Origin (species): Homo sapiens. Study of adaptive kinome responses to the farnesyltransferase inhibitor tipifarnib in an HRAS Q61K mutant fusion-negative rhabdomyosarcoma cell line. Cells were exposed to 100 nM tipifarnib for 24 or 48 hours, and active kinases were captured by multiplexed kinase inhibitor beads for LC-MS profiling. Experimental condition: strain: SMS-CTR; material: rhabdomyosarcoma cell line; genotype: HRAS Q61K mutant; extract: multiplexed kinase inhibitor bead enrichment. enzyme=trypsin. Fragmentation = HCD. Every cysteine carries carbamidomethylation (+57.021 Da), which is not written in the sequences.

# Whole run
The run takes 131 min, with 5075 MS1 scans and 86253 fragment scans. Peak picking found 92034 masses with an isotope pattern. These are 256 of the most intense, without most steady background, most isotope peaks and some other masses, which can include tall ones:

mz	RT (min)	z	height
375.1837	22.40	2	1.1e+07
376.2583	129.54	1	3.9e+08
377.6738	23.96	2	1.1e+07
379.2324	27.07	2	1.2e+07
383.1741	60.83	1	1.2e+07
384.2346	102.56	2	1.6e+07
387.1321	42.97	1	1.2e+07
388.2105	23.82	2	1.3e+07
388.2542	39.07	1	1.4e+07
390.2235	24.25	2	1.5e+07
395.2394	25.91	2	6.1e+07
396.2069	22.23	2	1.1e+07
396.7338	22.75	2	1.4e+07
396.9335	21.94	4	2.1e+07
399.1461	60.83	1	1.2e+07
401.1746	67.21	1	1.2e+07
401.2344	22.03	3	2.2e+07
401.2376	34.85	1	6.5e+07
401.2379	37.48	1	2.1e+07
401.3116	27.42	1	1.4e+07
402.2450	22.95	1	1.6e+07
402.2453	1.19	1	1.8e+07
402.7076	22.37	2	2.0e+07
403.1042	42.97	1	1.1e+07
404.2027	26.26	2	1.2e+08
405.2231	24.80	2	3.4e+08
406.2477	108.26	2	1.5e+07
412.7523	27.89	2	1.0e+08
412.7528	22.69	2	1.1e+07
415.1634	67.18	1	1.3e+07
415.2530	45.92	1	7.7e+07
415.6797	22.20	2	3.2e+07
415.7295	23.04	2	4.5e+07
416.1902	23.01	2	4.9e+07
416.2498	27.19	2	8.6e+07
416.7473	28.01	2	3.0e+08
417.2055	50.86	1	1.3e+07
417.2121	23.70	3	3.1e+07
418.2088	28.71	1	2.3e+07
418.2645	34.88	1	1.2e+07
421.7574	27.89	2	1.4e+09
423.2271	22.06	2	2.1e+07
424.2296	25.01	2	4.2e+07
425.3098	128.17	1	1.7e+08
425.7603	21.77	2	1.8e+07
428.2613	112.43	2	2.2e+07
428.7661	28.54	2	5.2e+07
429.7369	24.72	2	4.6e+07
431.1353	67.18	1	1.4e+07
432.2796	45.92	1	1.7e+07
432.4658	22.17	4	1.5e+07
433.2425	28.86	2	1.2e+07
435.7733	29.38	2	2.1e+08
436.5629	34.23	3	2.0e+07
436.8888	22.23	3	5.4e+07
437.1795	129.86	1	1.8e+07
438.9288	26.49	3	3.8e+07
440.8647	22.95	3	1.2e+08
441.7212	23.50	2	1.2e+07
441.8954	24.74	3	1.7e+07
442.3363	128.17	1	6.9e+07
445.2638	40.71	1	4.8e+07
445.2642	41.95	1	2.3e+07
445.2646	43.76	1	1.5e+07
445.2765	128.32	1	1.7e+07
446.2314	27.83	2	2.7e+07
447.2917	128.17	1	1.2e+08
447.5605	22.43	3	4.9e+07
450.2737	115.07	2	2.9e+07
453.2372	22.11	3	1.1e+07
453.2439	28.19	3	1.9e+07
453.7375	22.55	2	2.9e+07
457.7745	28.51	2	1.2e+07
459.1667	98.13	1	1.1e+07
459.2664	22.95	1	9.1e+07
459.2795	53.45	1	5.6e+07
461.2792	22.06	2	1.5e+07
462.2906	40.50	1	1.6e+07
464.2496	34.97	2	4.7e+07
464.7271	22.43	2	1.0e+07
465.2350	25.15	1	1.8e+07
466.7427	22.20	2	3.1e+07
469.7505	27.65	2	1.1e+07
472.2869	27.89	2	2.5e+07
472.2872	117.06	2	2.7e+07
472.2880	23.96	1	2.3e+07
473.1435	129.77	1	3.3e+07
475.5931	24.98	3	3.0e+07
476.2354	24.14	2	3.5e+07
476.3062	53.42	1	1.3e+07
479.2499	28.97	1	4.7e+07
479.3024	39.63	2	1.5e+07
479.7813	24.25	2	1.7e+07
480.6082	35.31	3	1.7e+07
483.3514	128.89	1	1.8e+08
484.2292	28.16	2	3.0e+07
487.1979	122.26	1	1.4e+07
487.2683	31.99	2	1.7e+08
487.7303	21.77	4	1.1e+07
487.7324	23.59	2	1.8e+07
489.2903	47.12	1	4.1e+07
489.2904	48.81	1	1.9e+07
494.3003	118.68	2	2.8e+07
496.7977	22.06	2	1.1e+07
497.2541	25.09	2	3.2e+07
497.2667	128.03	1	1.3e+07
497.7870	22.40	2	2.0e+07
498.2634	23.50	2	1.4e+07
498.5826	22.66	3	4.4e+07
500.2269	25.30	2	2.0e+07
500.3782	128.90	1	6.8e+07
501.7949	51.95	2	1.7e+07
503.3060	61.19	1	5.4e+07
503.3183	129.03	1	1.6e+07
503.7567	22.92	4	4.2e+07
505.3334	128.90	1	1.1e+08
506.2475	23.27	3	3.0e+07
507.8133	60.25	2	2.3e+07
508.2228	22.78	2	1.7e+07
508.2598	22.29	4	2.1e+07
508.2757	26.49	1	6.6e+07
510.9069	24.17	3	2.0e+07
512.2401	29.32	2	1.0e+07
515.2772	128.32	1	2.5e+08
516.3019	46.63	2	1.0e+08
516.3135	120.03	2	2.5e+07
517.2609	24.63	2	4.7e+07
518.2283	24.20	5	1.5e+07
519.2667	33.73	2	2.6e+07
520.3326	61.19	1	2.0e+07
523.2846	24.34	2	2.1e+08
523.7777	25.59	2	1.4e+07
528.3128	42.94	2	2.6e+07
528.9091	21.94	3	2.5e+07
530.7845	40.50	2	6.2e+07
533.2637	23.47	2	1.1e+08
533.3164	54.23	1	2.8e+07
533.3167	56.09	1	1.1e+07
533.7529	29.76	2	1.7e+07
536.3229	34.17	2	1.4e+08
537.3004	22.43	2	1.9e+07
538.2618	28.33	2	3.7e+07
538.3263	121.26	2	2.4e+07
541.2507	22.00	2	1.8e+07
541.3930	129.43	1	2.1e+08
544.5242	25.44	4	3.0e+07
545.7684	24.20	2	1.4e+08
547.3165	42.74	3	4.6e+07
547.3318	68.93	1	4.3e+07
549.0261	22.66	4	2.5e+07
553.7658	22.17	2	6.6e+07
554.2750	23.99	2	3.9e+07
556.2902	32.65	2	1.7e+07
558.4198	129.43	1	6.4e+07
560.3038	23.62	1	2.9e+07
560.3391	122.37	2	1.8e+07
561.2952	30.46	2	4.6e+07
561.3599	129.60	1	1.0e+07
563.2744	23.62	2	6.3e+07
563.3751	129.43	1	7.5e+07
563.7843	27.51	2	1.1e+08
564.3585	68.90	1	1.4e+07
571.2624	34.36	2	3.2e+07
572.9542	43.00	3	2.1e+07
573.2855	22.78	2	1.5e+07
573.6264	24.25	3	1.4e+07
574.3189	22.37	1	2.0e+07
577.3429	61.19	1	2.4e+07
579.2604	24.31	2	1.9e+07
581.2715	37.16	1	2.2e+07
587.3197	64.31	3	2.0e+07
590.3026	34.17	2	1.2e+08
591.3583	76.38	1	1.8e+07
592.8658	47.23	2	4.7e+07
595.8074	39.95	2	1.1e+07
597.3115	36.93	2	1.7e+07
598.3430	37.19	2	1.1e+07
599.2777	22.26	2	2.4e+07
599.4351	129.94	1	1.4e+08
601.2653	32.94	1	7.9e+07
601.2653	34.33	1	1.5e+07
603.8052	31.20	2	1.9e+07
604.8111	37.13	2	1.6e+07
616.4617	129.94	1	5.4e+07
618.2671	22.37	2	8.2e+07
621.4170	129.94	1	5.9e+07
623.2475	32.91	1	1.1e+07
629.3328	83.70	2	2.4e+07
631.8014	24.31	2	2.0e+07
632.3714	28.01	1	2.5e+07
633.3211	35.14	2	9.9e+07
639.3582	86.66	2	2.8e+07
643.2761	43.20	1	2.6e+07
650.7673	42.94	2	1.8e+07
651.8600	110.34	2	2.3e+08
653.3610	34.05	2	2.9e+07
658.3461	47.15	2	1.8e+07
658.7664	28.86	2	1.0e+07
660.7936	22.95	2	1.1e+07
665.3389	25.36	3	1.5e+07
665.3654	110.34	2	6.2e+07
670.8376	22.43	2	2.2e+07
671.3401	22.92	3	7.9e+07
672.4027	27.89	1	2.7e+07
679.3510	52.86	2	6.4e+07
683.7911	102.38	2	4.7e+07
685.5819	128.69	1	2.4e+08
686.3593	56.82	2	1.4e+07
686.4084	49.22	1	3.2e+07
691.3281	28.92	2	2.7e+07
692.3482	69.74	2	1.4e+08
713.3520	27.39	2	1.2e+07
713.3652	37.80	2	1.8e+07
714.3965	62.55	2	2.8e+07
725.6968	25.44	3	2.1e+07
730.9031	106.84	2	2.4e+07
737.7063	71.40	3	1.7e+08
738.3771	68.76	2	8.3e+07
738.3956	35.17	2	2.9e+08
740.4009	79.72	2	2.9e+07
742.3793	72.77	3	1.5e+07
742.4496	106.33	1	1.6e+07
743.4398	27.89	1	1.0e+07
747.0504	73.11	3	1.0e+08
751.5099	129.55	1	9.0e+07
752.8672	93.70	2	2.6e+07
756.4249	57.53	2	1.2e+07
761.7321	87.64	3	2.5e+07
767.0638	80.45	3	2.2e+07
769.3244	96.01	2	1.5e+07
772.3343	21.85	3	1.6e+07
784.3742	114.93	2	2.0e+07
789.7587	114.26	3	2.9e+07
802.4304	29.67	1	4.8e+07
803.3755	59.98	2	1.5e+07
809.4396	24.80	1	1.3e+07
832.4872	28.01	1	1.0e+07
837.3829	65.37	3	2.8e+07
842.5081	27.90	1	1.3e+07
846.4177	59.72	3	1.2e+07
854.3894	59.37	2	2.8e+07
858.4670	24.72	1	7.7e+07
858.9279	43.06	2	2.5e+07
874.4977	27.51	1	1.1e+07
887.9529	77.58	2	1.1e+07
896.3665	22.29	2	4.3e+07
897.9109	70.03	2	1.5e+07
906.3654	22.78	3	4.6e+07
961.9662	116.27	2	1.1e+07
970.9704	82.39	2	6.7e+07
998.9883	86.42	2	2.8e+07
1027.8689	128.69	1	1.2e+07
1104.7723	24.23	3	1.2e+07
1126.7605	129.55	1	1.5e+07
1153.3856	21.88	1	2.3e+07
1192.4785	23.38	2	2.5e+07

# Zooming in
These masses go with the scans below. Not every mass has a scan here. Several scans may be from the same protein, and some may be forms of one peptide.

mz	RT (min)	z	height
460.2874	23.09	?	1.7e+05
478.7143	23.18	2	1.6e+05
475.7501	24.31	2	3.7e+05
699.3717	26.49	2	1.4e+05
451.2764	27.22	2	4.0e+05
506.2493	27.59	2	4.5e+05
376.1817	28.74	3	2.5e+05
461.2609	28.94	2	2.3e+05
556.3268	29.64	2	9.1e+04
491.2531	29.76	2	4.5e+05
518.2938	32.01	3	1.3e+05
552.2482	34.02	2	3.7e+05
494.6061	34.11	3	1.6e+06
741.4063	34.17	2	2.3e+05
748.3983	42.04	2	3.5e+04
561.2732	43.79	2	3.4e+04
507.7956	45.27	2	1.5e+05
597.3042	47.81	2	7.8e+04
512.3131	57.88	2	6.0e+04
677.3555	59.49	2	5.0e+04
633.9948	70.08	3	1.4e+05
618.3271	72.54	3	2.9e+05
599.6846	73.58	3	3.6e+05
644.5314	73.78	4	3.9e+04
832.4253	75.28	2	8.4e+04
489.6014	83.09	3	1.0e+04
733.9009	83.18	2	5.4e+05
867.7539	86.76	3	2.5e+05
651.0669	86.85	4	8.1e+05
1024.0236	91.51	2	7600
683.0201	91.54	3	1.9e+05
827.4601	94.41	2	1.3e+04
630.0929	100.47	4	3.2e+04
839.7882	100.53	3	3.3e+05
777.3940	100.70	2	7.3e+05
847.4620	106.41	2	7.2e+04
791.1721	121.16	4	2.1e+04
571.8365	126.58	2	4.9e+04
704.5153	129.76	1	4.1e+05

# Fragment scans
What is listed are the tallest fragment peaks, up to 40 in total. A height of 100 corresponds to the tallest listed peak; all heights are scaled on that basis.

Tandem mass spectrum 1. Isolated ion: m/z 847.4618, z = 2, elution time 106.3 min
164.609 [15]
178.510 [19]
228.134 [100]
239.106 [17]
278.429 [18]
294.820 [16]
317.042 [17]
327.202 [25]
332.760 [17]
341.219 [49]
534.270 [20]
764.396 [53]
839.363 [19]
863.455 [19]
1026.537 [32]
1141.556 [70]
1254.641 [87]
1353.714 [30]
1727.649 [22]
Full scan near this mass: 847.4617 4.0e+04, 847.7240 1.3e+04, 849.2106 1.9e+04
Explained peaks:
228.134  b(2)
327.202  internal NLV
341.219  b(3)
764.396  y(6)
863.455  y(7)
1026.537  y(8)
1141.556  y(9)
1254.641  y(10)
1353.714  y(11)
Top hit: LNLVLDYVPETVYR
Confidence in the match: 99%

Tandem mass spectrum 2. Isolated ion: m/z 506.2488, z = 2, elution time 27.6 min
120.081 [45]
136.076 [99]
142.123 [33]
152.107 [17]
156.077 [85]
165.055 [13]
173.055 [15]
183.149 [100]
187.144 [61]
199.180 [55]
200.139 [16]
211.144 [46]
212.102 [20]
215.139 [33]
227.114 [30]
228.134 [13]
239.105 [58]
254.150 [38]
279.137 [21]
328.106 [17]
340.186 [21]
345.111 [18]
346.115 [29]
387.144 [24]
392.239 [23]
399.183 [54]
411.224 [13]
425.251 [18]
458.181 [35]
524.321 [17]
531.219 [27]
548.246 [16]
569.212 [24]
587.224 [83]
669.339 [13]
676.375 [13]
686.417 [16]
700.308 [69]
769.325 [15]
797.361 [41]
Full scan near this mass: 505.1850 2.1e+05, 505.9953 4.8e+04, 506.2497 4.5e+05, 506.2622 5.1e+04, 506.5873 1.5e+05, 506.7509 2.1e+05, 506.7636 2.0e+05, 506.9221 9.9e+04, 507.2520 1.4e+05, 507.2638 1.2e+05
Explained peaks:
156.077  y(1)
187.144  a(2)
215.139  b(2)
227.114  y(2)
340.186  internal PLE
387.144  y(3)
399.183  y(7)^2
411.224  internal PLEA
458.181  y(4)
569.212  y(5)-H2O
587.224  y(5)
700.308  y(6)
797.361  y(7)
Top hit: LTPLEACAH
Confidence in the match: 99%

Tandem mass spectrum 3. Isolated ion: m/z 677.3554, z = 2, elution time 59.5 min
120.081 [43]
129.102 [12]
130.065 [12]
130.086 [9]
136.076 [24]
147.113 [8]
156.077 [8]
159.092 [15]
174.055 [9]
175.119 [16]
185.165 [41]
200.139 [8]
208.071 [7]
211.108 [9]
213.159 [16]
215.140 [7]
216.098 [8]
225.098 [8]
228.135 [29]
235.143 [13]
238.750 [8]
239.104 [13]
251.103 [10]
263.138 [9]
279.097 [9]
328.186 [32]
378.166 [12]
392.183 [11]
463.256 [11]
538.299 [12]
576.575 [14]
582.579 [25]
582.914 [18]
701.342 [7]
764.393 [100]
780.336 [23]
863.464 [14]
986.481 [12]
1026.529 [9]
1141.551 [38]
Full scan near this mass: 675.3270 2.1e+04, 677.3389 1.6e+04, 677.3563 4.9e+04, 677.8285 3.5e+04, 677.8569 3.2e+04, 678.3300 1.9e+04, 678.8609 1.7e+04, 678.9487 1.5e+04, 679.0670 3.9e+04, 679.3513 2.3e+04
Against scan 1, this peptide measures about 340.21 Da lighter. Recurring here: that scan's y(6), y(7), y(8) and y(9).
Explained peaks:
136.076  immonium Y
175.119  y(1)
185.165  a(2)
213.159  b(2)
235.143  internal YV-CO
251.103  internal DY-CO
263.138  internal YV
279.097  internal DY
328.186  b(3)
378.166  internal DYV
392.183  internal LDY
538.299  y(4)
764.393  y(6)
863.464  y(7)
1026.529  y(8)
1141.551  y(9)
Top hit: VLDYVPETVYR
Confidence in the match: 99%

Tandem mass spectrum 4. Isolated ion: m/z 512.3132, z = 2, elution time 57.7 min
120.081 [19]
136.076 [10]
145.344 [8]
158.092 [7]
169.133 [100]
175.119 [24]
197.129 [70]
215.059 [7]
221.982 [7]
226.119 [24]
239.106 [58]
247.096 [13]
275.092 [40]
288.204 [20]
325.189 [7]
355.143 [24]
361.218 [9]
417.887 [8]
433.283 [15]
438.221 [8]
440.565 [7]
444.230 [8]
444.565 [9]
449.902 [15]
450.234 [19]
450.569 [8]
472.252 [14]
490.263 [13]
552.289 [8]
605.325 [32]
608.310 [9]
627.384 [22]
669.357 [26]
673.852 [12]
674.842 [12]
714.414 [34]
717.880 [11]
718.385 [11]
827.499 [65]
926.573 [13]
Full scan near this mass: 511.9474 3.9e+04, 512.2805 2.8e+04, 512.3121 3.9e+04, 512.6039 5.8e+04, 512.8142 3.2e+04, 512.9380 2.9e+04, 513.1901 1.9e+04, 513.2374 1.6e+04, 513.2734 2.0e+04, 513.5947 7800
Explained peaks:
158.092  y(1)-NH3
169.133  a(2)
175.119  y(1)
197.129  b(2)
288.204  y(2)
627.384  y(5)
714.414  y(6)
827.499  y(7)
926.573  y(8)
Top hit: PVISPLELR
Confidence in the match: 99%

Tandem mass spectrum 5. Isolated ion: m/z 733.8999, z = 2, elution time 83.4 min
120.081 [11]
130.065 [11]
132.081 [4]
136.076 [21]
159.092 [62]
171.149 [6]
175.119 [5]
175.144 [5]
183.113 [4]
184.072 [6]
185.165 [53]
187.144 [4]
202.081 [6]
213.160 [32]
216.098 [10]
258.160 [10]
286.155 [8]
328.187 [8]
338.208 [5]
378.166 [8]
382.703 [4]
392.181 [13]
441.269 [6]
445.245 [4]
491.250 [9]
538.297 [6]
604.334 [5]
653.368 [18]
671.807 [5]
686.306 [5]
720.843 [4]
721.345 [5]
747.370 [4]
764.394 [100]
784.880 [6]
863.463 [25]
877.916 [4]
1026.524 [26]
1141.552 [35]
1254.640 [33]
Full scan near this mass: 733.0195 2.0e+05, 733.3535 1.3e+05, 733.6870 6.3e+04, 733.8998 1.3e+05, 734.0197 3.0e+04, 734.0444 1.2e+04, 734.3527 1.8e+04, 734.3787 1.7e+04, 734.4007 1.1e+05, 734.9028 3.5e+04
Relative to scan 3, this peptide measures about 113.09 Da heavier. Shared peaks include scan 3's y(1), y(4), y(6), y(7), y(8) and y(9). Moved by the same mass: scan 3's b(3) to 441.269 (b(4) here).
Explained peaks:
136.076  immonium Y
175.119  y(1)
185.165  a(2)
213.160  b(2)
328.187  internal VLD
378.166  internal DYV
382.703  y(6)^2
392.181  internal LDY
441.269  b(4)
491.250  internal VLDY
538.297  y(4)
604.334  b(5)
747.370  y(6)-NH3
764.394  y(6)
863.463  y(7)
1026.524  y(8)
1141.552  y(9)
1254.640  y(10)
Top hit: LVLDYVPETVYR
Confidence in the match: 99%

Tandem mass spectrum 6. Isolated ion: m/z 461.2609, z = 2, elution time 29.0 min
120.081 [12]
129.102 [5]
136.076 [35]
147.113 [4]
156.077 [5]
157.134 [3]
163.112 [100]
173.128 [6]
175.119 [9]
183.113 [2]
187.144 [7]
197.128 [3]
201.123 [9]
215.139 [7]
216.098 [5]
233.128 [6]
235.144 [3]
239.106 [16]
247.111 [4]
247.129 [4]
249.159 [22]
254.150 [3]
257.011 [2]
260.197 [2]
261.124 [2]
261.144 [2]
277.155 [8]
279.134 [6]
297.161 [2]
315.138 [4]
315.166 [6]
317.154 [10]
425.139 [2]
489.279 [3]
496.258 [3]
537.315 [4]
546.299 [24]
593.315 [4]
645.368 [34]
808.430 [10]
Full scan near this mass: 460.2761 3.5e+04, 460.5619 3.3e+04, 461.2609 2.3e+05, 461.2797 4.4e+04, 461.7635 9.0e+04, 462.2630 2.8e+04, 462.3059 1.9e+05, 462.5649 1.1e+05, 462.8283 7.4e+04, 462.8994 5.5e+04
Explained peaks:
136.076  immonium Y
175.119  y(1)
249.159  a(2)
277.155  b(2)
315.166  internal NLS
489.279  y(4)
546.299  y(5)
645.368  y(6)
808.430  y(7)
Top hit: LYVGNLSR
Confidence in the match: 99%

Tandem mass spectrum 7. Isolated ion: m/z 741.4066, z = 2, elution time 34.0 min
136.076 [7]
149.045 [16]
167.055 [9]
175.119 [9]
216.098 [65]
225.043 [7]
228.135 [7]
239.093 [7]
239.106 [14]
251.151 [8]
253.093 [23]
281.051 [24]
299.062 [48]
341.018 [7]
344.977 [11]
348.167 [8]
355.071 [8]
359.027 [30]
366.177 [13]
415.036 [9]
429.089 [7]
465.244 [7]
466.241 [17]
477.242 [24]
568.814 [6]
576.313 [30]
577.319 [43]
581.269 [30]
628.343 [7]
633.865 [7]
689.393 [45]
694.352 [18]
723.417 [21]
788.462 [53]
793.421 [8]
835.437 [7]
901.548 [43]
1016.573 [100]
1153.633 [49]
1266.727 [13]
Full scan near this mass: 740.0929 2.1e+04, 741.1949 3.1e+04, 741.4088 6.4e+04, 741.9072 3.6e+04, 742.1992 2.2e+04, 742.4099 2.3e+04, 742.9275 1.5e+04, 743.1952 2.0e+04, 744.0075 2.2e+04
Explained peaks:
175.119  y(1)
216.098  b(2)
251.151  internal IH
253.093  internal HD
366.177  internal IHD
465.244  internal HDIV
466.241  b(4)
477.242  y(5)
576.313  y(6)
577.319  y(11)^2
581.269  b(5)
633.865  y(12)^2
689.393  y(7)
694.352  b(6)
788.462  y(8)
793.421  b(7)
901.548  y(9)
1016.573  y(10)
1153.633  y(11)
1266.727  y(12)
Top hit: SQIHDIVLVGGSTR
Confidence in the match: 99%

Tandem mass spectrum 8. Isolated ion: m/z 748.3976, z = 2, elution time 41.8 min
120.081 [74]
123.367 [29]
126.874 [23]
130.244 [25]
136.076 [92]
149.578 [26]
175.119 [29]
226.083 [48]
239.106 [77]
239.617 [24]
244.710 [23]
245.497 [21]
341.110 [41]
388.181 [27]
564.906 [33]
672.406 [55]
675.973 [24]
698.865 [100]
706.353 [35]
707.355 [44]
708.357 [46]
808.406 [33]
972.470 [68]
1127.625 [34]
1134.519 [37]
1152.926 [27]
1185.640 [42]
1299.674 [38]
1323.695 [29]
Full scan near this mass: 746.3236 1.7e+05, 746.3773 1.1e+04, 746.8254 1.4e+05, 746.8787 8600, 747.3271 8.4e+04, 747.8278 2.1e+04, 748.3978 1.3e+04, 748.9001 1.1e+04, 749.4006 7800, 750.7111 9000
Explained peaks: nothing assigned
Top hit: no peptide assigned

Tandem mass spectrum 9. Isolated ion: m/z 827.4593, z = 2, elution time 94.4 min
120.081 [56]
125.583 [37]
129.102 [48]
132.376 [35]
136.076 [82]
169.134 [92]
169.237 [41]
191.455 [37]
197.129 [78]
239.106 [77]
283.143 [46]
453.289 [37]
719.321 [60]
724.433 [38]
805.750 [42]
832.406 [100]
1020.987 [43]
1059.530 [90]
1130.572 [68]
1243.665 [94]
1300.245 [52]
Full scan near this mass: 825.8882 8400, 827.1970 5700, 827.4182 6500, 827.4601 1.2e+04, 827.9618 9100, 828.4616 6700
Explained peaks:
129.102  y(1)-H2O
197.129  b(2)-H2O
719.321  y(6)
832.406  y(7)
1059.530  y(9)
1130.572  y(10)
1243.665  y(11)
Top hit: LTPVLANILEADQEK
Confidence in the match: 90%

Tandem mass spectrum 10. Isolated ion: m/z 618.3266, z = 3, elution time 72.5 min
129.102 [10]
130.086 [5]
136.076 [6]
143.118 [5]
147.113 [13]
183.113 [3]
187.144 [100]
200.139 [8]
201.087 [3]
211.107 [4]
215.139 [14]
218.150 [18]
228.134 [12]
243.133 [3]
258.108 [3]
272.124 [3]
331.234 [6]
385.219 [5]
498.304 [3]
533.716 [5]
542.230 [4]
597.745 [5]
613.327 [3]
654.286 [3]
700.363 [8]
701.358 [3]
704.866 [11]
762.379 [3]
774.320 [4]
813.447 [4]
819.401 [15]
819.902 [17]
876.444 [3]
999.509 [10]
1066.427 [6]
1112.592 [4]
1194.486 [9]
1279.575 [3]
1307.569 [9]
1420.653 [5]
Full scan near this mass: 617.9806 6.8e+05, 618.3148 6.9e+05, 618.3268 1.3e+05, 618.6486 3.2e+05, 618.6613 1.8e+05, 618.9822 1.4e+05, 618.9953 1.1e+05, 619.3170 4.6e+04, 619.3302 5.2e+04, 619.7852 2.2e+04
Explained peaks:
129.102  y(1)-H2O
130.086  y(1)-NH3
147.113  y(1)
200.139  a(2)
211.107  b(2)-NH3
228.134  b(2)
272.124  internal EAA
385.219  y(3)
498.304  y(4)
613.327  y(5)
700.363  y(6)
813.447  y(7)
999.509  y(9)
1112.592  y(10)
Top hit: INLEAAELGEISDIHTK
Confidence in the match: 99%

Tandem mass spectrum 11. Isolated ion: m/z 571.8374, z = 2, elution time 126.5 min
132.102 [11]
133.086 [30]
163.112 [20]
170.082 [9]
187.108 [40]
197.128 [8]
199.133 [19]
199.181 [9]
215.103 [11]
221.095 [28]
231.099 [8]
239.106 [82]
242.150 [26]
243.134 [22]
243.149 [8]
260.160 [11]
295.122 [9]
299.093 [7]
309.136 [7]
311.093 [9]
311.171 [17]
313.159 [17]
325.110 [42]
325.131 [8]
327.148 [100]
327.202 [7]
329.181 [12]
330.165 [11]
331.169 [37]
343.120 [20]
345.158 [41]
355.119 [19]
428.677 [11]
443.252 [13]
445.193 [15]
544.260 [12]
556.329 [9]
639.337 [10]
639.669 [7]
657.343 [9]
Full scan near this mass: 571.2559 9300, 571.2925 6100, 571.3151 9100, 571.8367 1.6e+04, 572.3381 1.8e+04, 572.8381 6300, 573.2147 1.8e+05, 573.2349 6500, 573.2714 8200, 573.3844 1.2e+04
Explained peaks:
132.102  y(1)
187.108  a(2)
215.103  b(2)
242.150  y(2)-H2O
243.134  y(2)-NH3
260.160  y(2)
445.193  b(4)
544.260  b(5)
639.337  b(6)-H2O
657.343  b(6)
Top hit: DVTEVLILQL
Confidence in the match: 99%

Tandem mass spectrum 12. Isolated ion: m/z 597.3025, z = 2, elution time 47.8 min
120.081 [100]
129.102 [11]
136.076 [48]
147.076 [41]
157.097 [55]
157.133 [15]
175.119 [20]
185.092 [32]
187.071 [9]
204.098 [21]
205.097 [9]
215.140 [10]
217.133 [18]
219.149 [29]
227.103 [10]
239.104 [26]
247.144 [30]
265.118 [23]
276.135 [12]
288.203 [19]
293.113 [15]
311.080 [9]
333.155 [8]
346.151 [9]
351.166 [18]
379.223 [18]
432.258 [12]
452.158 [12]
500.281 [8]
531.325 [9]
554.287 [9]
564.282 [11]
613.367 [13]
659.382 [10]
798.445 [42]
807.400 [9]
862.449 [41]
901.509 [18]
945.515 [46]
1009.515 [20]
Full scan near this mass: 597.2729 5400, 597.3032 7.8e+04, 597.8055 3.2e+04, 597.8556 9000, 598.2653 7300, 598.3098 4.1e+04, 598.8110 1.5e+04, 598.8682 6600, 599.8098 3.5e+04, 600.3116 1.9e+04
Explained peaks:
120.081  immonium F
157.097  a(2)
175.119  y(1)
185.092  b(2)
288.203  y(2)
333.155  internal FGQ
500.281  y(4)-CH4SO
564.282  y(4)
613.367  y(5)-CH4SO
798.445  y(7)-CH4SO
862.449  y(7)
945.515  y(8)-CH4SO
1009.515  y(8)
Top hit: SPFGQIM(ox)EIR
Confidence in the match: 99%

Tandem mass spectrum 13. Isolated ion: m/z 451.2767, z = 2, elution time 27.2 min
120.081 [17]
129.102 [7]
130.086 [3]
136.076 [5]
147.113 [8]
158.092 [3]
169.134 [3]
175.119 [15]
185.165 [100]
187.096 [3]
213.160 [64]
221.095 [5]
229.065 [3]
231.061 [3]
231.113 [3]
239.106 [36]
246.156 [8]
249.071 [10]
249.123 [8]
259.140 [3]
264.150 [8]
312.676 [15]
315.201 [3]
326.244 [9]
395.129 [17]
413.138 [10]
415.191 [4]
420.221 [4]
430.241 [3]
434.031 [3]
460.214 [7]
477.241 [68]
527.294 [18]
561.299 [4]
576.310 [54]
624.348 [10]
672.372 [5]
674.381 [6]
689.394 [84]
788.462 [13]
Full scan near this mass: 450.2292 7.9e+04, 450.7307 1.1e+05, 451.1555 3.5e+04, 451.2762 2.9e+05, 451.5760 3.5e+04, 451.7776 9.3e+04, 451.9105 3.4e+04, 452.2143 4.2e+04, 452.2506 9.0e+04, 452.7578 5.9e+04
Compared with scan 7, this peptide measures about 580.26 Da lighter. The peaks in common include that scan's y(1), y(5), y(6), y(7) and y(8). Moved by the same mass: that scan's b(7) to 213.160 (b(2) here).
Explained peaks:
158.092  y(1)-NH3
175.119  y(1)
185.165  a(2)
213.160  b(2)
259.140  y(2)-NH3
326.244  b(3)
420.221  y(4)
460.214  y(5)-NH3
477.241  y(5)
576.310  y(6)
672.372  y(7)-NH3
689.394  y(7)
788.462  y(8)
Top hit: IVLVGGSTR
Confidence in the match: 85%
Close rivals: LVLVGGSTR (prob. 15%)
Mass alone cannot separate the I and L versions.

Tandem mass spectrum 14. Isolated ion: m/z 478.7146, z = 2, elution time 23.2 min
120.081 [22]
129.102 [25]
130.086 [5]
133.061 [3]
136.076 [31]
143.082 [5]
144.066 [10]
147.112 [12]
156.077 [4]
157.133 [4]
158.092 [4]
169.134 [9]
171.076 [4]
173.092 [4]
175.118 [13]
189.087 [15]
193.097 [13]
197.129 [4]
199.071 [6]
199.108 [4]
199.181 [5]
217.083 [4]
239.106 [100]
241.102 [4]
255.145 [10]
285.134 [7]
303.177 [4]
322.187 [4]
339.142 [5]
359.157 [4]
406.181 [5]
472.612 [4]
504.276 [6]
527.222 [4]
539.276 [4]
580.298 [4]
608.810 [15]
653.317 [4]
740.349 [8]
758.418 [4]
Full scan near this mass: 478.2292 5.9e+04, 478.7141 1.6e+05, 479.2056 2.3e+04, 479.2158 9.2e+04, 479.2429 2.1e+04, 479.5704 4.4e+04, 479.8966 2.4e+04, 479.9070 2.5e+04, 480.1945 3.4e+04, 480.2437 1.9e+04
Explained peaks:
120.081  immonium F
189.087  a(2)
199.071  b(2)-H2O
217.083  b(2)
255.145  y(2)
539.276  y(4)
653.317  y(5)
740.349  y(6)
Top hit: DTSNHFHV
Confidence in the match: 80%

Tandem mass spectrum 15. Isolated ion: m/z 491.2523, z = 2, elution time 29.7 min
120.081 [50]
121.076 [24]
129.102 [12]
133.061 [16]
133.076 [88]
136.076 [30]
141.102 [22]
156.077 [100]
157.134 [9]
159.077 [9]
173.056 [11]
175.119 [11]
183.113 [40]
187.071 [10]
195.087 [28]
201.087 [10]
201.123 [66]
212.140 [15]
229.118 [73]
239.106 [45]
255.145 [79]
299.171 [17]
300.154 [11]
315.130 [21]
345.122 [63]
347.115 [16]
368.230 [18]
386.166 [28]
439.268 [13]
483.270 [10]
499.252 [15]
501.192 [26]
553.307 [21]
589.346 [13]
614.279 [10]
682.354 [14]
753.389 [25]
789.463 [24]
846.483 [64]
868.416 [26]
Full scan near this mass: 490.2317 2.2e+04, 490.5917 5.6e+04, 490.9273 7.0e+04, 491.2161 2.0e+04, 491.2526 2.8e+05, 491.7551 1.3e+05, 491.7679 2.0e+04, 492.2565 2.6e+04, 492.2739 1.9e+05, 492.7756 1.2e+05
Explained peaks:
156.077  y(1)
201.123  a(2)
229.118  b(2)
255.145  y(2)
299.171  internal NAI
300.154  b(3)
315.130  internal AEN
368.230  y(3)
386.166  internal AENA
439.268  y(4)
553.307  y(5)
614.279  b(6)
682.354  y(6)
753.389  y(7)
868.416  y(8)
Top hit: LDAENAIVH
Confidence in the match: 99%

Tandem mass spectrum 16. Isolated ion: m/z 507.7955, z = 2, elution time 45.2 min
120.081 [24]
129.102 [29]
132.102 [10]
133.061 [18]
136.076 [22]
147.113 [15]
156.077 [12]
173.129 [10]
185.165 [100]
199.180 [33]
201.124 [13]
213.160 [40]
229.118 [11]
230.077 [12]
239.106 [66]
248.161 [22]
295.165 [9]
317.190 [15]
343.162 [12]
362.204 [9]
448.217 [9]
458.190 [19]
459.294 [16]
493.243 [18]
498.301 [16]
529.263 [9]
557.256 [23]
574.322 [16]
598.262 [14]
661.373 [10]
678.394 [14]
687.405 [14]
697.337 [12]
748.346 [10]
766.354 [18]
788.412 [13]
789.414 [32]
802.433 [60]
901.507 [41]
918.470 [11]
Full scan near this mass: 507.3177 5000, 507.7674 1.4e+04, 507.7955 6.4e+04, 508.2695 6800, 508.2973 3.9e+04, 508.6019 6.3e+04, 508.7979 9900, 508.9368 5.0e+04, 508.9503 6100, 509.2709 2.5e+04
Explained peaks:
129.102  y(1)-H2O
147.113  y(1)
185.165  a(2)
213.160  b(2)
343.162  internal LDN
458.190  internal DLDN
459.294  y(4)
574.322  y(5)
687.405  y(6)
802.433  y(7)
901.507  y(8)
Top hit: IVDLDNVVK
Confidence in the match: 99%

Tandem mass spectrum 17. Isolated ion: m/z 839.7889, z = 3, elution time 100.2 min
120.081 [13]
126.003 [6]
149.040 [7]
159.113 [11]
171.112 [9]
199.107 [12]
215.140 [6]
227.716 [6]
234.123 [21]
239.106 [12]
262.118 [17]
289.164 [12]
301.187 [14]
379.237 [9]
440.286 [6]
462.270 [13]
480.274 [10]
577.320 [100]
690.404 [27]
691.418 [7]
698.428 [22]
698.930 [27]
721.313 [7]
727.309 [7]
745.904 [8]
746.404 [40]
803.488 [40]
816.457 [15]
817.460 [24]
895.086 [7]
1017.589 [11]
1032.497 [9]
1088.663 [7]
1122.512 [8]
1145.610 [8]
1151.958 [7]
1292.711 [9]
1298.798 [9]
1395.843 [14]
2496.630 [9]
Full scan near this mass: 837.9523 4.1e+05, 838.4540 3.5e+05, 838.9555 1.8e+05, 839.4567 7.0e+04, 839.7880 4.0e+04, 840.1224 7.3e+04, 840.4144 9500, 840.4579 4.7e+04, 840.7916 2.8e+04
Explained peaks:
120.081  immonium F
215.140  internal TI
234.123  a(2)
262.118  b(2)
289.164  y(5)^2
379.237  internal PPLA
480.274  y(4)
577.320  y(5)
690.404  y(6)
698.428  y(13)^2
698.930  y(13)^2 M+1
721.313  b(6)
803.488  y(7)
1088.663  y(10)
1122.512  b(10)
1298.798  y(12)
1395.843  y(13)
Top hit: NFTTQELSSNPPLATILIPPHAR
Confidence in the match: 90%

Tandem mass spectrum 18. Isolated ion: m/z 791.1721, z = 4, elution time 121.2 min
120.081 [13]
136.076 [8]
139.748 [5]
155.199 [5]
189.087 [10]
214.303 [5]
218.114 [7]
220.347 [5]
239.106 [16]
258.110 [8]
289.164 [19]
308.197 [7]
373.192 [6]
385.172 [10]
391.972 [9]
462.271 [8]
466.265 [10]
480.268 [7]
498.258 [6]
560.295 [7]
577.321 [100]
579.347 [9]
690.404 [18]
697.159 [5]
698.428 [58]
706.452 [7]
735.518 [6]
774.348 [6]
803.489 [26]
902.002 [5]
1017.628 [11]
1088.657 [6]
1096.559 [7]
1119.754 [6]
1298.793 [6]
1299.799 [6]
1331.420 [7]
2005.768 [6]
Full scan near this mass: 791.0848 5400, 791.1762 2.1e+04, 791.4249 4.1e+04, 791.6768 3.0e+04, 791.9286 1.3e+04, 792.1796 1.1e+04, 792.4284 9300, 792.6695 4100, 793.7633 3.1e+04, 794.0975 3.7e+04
Relative to scan 17, the neutral mass is about 644.31 Da heavier. Recurring here: that scan's y(4), y(5), y(5)^2, y(6), y(7), y(10), y(12) and y(13)^2.
Explained peaks:
120.081  immonium F
189.087  a(2)
258.110  internal QE
289.164  y(5)^2
308.197  internal PPL
385.172  b(4)
480.268  y(4)
498.258  b(5)
560.295  y(5)-NH3
577.321  y(5)
690.404  y(6)
698.428  y(13)^2
803.489  y(7)
1017.628  y(9)
1088.657  y(10)
1298.793  y(12)
1299.799  y(12) M+1
Top hit: DTPALFNFTTQELSSNPPLATILIPPHAR
Confidence in the match: 90%

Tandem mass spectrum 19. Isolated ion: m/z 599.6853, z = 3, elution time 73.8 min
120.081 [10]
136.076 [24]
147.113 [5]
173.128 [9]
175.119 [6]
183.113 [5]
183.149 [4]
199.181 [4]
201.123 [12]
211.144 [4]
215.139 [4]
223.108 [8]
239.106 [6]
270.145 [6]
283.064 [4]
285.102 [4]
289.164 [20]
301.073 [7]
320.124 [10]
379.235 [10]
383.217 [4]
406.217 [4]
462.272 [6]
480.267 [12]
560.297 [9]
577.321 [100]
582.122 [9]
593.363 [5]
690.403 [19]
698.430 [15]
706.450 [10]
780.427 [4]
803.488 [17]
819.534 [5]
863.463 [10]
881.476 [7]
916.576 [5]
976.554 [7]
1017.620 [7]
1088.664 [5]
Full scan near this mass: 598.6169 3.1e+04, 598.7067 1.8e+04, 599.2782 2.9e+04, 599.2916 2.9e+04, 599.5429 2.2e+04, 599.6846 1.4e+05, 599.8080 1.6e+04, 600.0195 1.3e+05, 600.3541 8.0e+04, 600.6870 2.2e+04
Compared with scan 17, this peptide measures about 720.31 Da lighter. The peaks in common include scan 17's y(4), y(5), y(5)^2, y(6), y(7), y(10) and y(13)^2.
Explained peaks:
173.128  a(2)
175.119  y(1)
183.113  b(2)-H2O
183.149  internal PL-CO
201.123  b(2)
211.144  internal PL
215.139  internal TI
270.145  b(3)-H2O
289.164  y(5)^2
379.235  internal PPLA
383.217  y(3)
480.267  y(4)
560.297  y(5)-NH3
577.321  y(5)
593.363  internal PPLATI
690.403  y(6)
698.430  y(13)^2
780.427  b(8)
803.488  y(7)
863.463  b(9)-H2O
881.476  b(9)
916.576  y(8)
976.554  b(10)-H2O
1017.620  y(9)
1088.664  y(10)
Top hit: LSSNPPLATILIPPHAR
Confidence in the match: 99%

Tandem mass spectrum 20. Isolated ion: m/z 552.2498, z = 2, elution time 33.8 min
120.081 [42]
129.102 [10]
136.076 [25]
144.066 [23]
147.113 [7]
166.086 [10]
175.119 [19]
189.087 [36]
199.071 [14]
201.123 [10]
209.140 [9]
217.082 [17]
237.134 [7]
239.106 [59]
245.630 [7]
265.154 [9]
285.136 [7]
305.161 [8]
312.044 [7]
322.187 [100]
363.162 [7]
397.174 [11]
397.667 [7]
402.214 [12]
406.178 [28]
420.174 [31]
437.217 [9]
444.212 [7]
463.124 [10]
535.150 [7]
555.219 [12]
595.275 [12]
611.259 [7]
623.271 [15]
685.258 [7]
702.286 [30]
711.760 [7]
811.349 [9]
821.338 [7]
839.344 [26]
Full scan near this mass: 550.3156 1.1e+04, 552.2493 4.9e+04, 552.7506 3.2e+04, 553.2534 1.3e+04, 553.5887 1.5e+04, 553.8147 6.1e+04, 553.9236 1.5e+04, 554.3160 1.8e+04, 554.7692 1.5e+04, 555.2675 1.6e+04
Explained peaks:
120.081  immonium F
166.086  y(1)
189.087  a(2)
199.071  b(2)-H2O
217.082  b(2)
265.154  y(2)
402.214  y(3)
420.174  b(7)^2
444.212  y(7)^2
555.219  b(5)
685.258  b(6)-NH3
702.286  b(6)
811.349  a(7)
821.338  b(7)-H2O
839.344  b(7)
Top hit: DTSNHFHVF
Confidence in the match: 99%

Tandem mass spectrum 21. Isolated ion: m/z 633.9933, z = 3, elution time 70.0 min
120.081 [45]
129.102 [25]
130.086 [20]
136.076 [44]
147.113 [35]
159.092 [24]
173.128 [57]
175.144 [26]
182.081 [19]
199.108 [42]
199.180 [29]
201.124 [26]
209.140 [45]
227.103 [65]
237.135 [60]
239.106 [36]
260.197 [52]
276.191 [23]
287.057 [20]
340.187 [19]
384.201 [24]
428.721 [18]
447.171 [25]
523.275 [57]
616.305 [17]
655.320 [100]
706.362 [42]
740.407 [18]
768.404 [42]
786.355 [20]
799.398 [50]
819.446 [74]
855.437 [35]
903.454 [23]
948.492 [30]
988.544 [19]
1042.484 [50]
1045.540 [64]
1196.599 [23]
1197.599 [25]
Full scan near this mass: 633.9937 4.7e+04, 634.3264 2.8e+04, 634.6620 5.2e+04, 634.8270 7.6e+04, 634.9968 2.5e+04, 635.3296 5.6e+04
Explained peaks:
120.081  immonium F
129.102  y(1)-H2O
130.086  y(1)-NH3
147.113  y(1)
173.128  internal LS-CO
199.108  internal PE-CO
201.124  internal LS
209.140  a(2)
227.103  internal PE
237.135  b(2)
260.197  y(2)
340.187  internal PEI
384.201  b(3)
447.171  internal TTED
523.275  y(9)^2
655.320  b(6)
706.362  y(6)
740.407  a(7)
768.404  b(7)
819.446  y(7)
855.437  b(8)
948.492  y(8)
1045.540  y(9)
Top hit: HVFVGDLSPEITTEDIK
Confidence in the match: 99%

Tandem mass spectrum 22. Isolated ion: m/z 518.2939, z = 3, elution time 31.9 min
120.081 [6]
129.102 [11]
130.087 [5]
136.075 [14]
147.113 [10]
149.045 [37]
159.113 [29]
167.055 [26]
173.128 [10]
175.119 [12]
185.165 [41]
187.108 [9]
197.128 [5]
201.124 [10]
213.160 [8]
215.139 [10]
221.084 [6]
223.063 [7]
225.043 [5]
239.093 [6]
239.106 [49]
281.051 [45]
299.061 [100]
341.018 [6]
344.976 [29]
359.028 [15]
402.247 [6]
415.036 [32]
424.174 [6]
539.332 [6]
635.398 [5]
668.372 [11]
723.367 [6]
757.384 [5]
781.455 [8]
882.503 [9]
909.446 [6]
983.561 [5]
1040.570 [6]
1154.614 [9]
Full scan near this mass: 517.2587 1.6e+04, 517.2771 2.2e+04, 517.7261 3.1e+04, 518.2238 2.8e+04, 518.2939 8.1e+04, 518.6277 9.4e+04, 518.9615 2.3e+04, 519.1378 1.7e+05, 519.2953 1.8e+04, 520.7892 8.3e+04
Explained peaks:
129.102  y(1)-H2O
130.087  y(1)-NH3
147.113  y(1)
173.128  y(3)^2
185.165  a(2)
213.160  b(2)
539.332  y(5)
668.372  y(6)
781.455  y(7)
882.503  y(8)
983.561  y(9)
1040.570  y(10)
1154.614  y(11)
Top hit: IVSVNGTTIEGHVVK
Confidence in the match: 99%

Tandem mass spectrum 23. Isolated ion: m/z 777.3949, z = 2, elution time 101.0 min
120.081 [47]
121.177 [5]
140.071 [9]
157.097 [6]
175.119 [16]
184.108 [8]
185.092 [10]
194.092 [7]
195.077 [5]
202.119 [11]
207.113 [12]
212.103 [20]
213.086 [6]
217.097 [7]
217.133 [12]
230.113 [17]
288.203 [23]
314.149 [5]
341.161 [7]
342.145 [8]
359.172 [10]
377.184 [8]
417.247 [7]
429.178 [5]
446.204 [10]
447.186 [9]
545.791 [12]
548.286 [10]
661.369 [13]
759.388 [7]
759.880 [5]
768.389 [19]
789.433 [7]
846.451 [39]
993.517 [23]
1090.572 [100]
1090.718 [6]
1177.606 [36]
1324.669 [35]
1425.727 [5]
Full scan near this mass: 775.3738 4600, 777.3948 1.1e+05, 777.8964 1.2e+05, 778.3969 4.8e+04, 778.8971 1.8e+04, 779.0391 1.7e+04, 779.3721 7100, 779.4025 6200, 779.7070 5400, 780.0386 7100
Explained peaks:
120.081  immonium F
157.097  internal SP-CO
175.119  y(1)
185.092  internal SP
202.119  a(2)
212.103  b(2)-H2O
213.086  b(2)-NH3
230.113  b(2)
288.203  y(2)
359.172  b(3)-H2O
377.184  b(3)
417.247  y(3)
446.204  b(4)-H2O
447.186  b(4)-NH3
545.791  y(9)^2
548.286  y(4)
661.369  y(5)
768.389  prec-H2O^2
789.433  y(6)
846.451  y(7)
993.517  y(8)
1090.572  y(9)
1177.606  y(10)
1324.669  y(11)
1425.727  y(12)
Top hit: QTFSPFGQIMEIR
Confidence in the match: 99%

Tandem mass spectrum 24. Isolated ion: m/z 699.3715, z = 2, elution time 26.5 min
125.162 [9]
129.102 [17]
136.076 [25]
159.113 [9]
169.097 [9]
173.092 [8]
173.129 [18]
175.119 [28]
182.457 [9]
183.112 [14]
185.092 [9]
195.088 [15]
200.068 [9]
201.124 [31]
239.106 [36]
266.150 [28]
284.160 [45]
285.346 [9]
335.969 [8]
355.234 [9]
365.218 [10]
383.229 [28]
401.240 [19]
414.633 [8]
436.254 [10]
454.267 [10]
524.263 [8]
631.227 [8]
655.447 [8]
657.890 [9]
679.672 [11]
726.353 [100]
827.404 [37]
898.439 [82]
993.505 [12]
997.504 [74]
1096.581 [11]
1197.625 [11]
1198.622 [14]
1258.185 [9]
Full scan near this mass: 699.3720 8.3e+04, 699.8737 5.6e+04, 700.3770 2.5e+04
Explained peaks:
173.092  internal AT
173.129  a(2)
175.119  y(1)
183.112  b(2)-H2O
201.124  b(2)
284.160  b(3)-H2O
383.229  b(4)-H2O
401.240  b(4)
726.353  y(7)
827.404  y(8)
898.439  y(9)
997.504  y(10)
1096.581  y(11)
1197.625  y(12)
1198.622  y(12) M+1
Top hit: VTTVVATPGQGPDR
Confidence in the match: 99%

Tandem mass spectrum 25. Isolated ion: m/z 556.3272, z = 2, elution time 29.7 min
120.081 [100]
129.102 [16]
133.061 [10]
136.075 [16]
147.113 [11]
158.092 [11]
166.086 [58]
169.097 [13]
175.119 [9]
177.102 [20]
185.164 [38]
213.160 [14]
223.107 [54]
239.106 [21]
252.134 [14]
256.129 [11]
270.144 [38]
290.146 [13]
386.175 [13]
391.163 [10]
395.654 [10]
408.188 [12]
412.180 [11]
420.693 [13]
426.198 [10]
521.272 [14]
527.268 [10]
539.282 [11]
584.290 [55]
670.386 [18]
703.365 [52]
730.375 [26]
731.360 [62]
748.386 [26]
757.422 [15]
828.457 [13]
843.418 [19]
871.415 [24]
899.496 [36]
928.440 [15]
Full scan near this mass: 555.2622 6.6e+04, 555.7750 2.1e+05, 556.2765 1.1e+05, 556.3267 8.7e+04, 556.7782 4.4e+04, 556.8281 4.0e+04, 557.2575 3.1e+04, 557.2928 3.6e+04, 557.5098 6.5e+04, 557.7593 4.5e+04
Explained peaks:
158.092  y(1)-NH3
175.119  y(1)
185.164  a(2)
213.160  b(2)
670.386  y(6)
757.422  y(7)
828.457  y(8)
899.496  y(9)
Top hit: LVAASPTLSPR
Confidence in the match: 99%

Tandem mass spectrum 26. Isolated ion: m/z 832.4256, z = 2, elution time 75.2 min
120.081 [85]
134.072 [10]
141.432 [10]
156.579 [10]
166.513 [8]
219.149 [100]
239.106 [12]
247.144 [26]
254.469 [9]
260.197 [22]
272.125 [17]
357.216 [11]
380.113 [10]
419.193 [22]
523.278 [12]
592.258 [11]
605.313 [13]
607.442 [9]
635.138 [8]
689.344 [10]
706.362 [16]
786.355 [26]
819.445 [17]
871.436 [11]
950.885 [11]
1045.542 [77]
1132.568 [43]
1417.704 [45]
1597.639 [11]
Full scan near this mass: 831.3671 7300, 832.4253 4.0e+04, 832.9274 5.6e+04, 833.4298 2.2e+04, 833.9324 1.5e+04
Relative to scan 21, the neutral mass is about 236.12 Da lighter. Recurring here: that scan's y(2), y(6), y(7), y(9) and y(9)^2. Moved by the same mass: that scan's b(6) to 419.193 (b(4) here).
Explained peaks:
120.081  immonium F
219.149  a(2)
247.144  b(2)
260.197  y(2)
272.125  internal VGD
357.216  y(3)-H2O
419.193  b(4)
523.278  y(9)^2
605.313  y(5)
706.362  y(6)
819.445  y(7)
1045.542  y(9)
1132.568  y(10)
1417.704  y(13)
Top hit: FVGDLSPEITTEDIK
Confidence in the match: 99%

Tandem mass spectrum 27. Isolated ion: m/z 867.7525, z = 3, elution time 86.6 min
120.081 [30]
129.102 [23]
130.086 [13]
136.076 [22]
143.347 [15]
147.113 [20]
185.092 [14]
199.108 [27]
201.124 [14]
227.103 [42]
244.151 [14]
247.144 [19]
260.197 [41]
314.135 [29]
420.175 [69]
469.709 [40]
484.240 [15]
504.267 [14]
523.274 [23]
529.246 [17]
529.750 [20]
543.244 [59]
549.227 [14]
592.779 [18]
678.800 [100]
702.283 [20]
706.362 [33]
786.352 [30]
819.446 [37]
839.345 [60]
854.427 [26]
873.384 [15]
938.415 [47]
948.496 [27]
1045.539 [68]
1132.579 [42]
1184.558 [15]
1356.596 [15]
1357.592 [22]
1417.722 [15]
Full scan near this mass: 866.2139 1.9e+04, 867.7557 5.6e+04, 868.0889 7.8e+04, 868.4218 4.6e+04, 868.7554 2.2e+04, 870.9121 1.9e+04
Compared with scan 21, the neutral mass is about 701.28 Da heavier. Shared peaks include that scan's y(1), y(2), y(6), y(7), y(8), y(9) and y(9)^2. Moved by the same mass: scan 21's b(2) to 938.415 (b(8) here), b(6) to 1356.596 (b(12) here).
Explained peaks:
120.081  immonium F
129.102  y(1)-H2O
130.086  y(1)-NH3
147.113  y(1)
185.092  internal SP
199.108  internal PE-CO
201.124  internal LS
227.103  internal PE
247.144  internal VF
260.197  y(2)
314.135  internal SPE
420.175  b(7)^2
469.709  b(8)^2
504.267  y(4)
523.274  y(9)^2
543.244  b(9)^2
592.779  b(10)^2
678.800  b(12)^2
702.283  b(6)
706.362  y(6)
819.446  y(7)
839.345  b(7)
938.415  b(8)
948.496  y(8)
1045.539  y(9)
1132.579  y(10)
1184.558  b(10)
1356.596  b(12)
1357.592  b(12) M+1
Top hit: DTSNHFHVFVGDLSPEITTEDIK
Confidence in the match: 99%

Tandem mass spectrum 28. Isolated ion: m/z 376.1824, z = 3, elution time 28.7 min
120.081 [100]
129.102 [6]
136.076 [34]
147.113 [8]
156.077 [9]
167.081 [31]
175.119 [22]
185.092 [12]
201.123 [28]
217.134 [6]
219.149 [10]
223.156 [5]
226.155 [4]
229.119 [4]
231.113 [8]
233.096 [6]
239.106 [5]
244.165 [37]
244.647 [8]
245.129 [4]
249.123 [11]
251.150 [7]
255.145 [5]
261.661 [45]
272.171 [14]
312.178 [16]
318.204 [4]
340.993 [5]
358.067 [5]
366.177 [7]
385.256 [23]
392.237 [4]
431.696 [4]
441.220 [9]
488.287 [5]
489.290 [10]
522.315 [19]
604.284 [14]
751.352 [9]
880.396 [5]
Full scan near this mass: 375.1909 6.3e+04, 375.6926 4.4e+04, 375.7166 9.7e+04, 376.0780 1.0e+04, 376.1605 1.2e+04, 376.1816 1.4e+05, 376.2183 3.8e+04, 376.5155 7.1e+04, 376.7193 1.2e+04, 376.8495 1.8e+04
Explained peaks:
120.081  immonium F
136.076  immonium Y
175.119  y(1)
219.149  a(2)
312.178  y(2)
431.696  y(6)-H2O^2
441.220  y(3)
604.284  y(4)
751.352  y(5)
880.396  y(6)
Top hit: FVEFYEHR
Confidence in the match: 99%

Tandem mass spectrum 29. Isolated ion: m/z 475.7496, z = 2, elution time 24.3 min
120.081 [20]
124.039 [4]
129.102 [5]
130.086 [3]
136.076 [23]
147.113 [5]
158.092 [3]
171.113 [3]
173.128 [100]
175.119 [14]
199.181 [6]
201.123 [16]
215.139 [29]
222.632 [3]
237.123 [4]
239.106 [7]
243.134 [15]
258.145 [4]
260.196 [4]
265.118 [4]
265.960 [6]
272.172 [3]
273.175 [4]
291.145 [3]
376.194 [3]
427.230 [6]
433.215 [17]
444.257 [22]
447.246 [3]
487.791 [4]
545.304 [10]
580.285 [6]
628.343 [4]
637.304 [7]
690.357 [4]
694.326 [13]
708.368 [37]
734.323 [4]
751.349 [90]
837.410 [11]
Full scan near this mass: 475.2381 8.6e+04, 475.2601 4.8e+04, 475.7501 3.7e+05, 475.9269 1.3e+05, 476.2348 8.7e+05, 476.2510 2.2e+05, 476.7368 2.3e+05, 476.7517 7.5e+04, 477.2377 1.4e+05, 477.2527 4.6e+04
Explained peaks:
136.076  immonium Y
158.092  y(1)-NH3
175.119  y(1)
215.139  a(2)
222.632  y(4)^2
243.134  b(2)
427.230  y(4)-NH3
444.257  y(4)
545.304  y(5)
690.357  y(6)-H2O
708.368  y(6)
837.410  y(7)
Top hit: LEYTPTAR
Confidence in the match: 99%

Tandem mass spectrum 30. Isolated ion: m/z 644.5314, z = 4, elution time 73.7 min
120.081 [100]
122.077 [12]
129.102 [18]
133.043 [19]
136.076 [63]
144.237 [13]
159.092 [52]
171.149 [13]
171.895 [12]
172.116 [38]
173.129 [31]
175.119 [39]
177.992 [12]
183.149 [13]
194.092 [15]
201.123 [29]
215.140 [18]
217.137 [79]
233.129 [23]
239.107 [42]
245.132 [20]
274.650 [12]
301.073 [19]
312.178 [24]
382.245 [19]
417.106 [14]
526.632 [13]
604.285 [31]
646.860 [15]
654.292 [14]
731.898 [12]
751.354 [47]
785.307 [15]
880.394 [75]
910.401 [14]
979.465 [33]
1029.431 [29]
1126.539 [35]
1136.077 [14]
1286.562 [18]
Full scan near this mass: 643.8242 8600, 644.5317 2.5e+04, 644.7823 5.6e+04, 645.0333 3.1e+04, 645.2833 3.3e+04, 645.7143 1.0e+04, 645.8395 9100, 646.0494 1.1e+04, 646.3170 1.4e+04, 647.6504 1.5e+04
Relative to scan 28, this peptide measures about 1448.57 Da heavier. Shared peaks include that scan's y(1), y(2), y(4), y(5) and y(6).
Explained peaks:
120.081  immonium F
133.043  immonium C(cam)
136.076  immonium Y
175.119  y(1)
215.140  internal IT
217.137  a(2)
245.132  b(2)
312.178  y(2)
604.285  y(4)
751.354  y(5)
880.394  y(6)
979.465  y(7)
1029.431  b(9)
1126.539  y(8)
1286.562  y(9)
Top hit: MITEHTSNDPYCFVEFYEHR
Confidence in the match: 99%

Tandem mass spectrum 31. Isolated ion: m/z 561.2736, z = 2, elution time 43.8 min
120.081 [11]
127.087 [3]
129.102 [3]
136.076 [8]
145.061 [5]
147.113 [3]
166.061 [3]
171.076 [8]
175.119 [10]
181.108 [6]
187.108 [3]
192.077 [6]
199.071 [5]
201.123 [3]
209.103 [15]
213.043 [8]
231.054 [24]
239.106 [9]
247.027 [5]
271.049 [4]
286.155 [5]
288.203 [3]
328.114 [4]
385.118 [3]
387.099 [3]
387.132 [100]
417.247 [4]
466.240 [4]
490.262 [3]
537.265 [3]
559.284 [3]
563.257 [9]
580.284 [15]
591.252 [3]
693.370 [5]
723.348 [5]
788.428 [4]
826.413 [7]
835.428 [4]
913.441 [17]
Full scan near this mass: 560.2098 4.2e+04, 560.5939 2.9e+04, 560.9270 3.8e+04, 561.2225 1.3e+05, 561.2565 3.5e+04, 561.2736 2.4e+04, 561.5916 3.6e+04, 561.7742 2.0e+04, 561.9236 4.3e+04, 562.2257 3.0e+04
Explained peaks:
120.081  immonium F
175.119  y(1)
181.108  a(2)
209.103  b(2)
288.203  y(2)
417.247  y(3)
826.413  y(6)
913.441  y(7)
Top hit: AHSFFDELR
Confidence in the match: 99%

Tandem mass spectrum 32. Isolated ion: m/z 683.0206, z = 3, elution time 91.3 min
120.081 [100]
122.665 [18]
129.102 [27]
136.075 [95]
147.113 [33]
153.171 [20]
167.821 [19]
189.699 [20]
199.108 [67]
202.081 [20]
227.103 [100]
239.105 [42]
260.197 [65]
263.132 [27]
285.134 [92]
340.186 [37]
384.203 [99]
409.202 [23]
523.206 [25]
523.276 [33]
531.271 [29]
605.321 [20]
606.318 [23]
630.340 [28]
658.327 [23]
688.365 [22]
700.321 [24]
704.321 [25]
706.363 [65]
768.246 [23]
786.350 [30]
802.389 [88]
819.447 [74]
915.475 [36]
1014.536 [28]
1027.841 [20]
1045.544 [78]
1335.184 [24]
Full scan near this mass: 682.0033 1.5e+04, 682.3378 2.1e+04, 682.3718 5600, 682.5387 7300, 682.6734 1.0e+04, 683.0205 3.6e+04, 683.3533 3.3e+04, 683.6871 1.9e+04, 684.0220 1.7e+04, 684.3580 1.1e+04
Compared with scan 21, this peptide measures about 147.08 Da heavier. Recurring here: that scan's y(1), y(2), y(6), y(7), y(9) and y(9)^2. Shifted by that mass: scan 21's b(3) to 531.271 (b(4) here), b(6) to 802.389 (b(7) here), b(7) to 915.475 (b(8) here).
Explained peaks:
120.081  immonium F
129.102  y(1)-H2O
147.113  y(1)
199.108  internal PE-CO
227.103  internal PE
260.197  y(2)
285.134  b(2)
340.186  internal PEI
384.203  b(3)
523.276  y(9)^2
531.271  b(4)
630.340  b(5)
706.363  y(6)
802.389  b(7)
819.447  y(7)
915.475  b(8)
1045.544  y(9)
Top hit: FHVFVGDLSPEITTEDIK
Confidence in the match: 99%

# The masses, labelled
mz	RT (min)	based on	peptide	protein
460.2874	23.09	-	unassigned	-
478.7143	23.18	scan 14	DTSNHFHV (uncertain)	TIAL1, if the peptide is right
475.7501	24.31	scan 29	LEYTPTAR	GSK3B
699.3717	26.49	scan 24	VTTVVATPGQGPDR	GSK3B
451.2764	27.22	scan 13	IVLVGGSTR	HSPA8 (or a close relative)
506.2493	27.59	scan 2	LTPLEACAH	GSK3B
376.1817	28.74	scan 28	FVEFYEHR	TIAL1
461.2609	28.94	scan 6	LYVGNLSR	TIAL1 (or a close relative)
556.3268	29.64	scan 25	LVAASPTLSPR	PKN2
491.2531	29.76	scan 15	LDAENAIVH	TIAL1
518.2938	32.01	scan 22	IVSVNGTTIEGHVVK	TIAL1 (or a close relative)
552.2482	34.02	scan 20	DTSNHFHVF	TIAL1
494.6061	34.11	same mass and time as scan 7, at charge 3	SQIHDIVLVGGSTR	HSPA8
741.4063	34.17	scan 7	SQIHDIVLVGGSTR	HSPA8
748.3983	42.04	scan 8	unassigned	-
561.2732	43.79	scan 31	AHSFFDELR	GSK3B (or a close relative)
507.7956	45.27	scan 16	IVDLDNVVK	IMMT
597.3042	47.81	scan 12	SPFGQIM(ox)EIR	TIAL1 (or a close relative)
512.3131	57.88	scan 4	PVISPLELR	PKN2
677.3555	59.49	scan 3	VLDYVPETVYR	GSK3B
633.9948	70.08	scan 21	HVFVGDLSPEITTEDIK	TIAL1 (or a close relative)
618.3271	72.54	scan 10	INLEAAELGEISDIHTK	TBK1
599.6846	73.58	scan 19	LSSNPPLATILIPPHAR	GSK3B
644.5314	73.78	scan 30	MITEHTSNDPYCFVEFYEHR	TIAL1
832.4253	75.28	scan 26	FVGDLSPEITTEDIK	TIAL1 (or a close relative)
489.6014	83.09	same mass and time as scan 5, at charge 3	LVLDYVPETVYR	GSK3B
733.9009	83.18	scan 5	LVLDYVPETVYR	GSK3B
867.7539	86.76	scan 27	DTSNHFHVFVGDLSPEITTEDIK	TIAL1
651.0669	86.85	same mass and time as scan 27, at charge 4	DTSNHFHVFVGDLSPEITTEDIK	TIAL1
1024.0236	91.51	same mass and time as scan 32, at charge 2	FHVFVGDLSPEITTEDIK	TIAL1 (or a close relative)
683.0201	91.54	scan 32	FHVFVGDLSPEITTEDIK	TIAL1 (or a close relative)
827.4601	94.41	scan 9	LTPVLANILEADQEK	TBK1
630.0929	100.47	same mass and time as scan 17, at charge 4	NFTTQELSSNPPLATILIPPHAR	GSK3B
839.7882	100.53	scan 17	NFTTQELSSNPPLATILIPPHAR	GSK3B
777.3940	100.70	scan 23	QTFSPFGQIMEIR	TIAL1 (or a close relative)
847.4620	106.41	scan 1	LNLVLDYVPETVYR	GSK3B
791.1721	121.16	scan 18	DTPALFNFTTQELSSNPPLATILIPPHAR	GSK3B
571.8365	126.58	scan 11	DVTEVLILQL	TIAL1
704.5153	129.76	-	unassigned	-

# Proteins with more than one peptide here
- Scans 1, 2, 3, 5, 17, 18, 19, 24, 29 and 31: 10 peptides of Glycogen synthase kinase-3 beta (GSK3B, P49841). These scans cover residues 37-50, 128-141, 321-344 and 355-383 of its 420 residues. 1 of the peptides could also come from a close relative.
- Scans 4 and 25: 2 peptides of Serine/threonine-protein kinase N2 (PKN2, Q16513). These scans cover residues 210-218 and 298-308 of its 984 residues.
- Scans 6, 11, 12, 15, 20, 21, 22, 23, 26, 27, 28, 30 and 32: 13 peptides of Nucleolysin TIAR (TIAL1, Q01085). These scans cover residues 11-28, 40-59, 92-114, 149-157, 223-235 and 257-271 of its 375 residues. 7 of the peptides could also come from a close relative. Scan 14 may belong here too.
- Scans 7 and 13: 2 peptides of Heat shock cognate 71 kDa protein (HSPA8, P11142). These scans cover residues 329-342 of its 646 residues. 1 of the peptides could also come from a close relative.
- Scans 9 and 10: 2 peptides of Serine/threonine-protein kinase TBK1 (TBK1, Q9UHD2). These scans cover residues 277-291 and 488-504 of its 729 residues.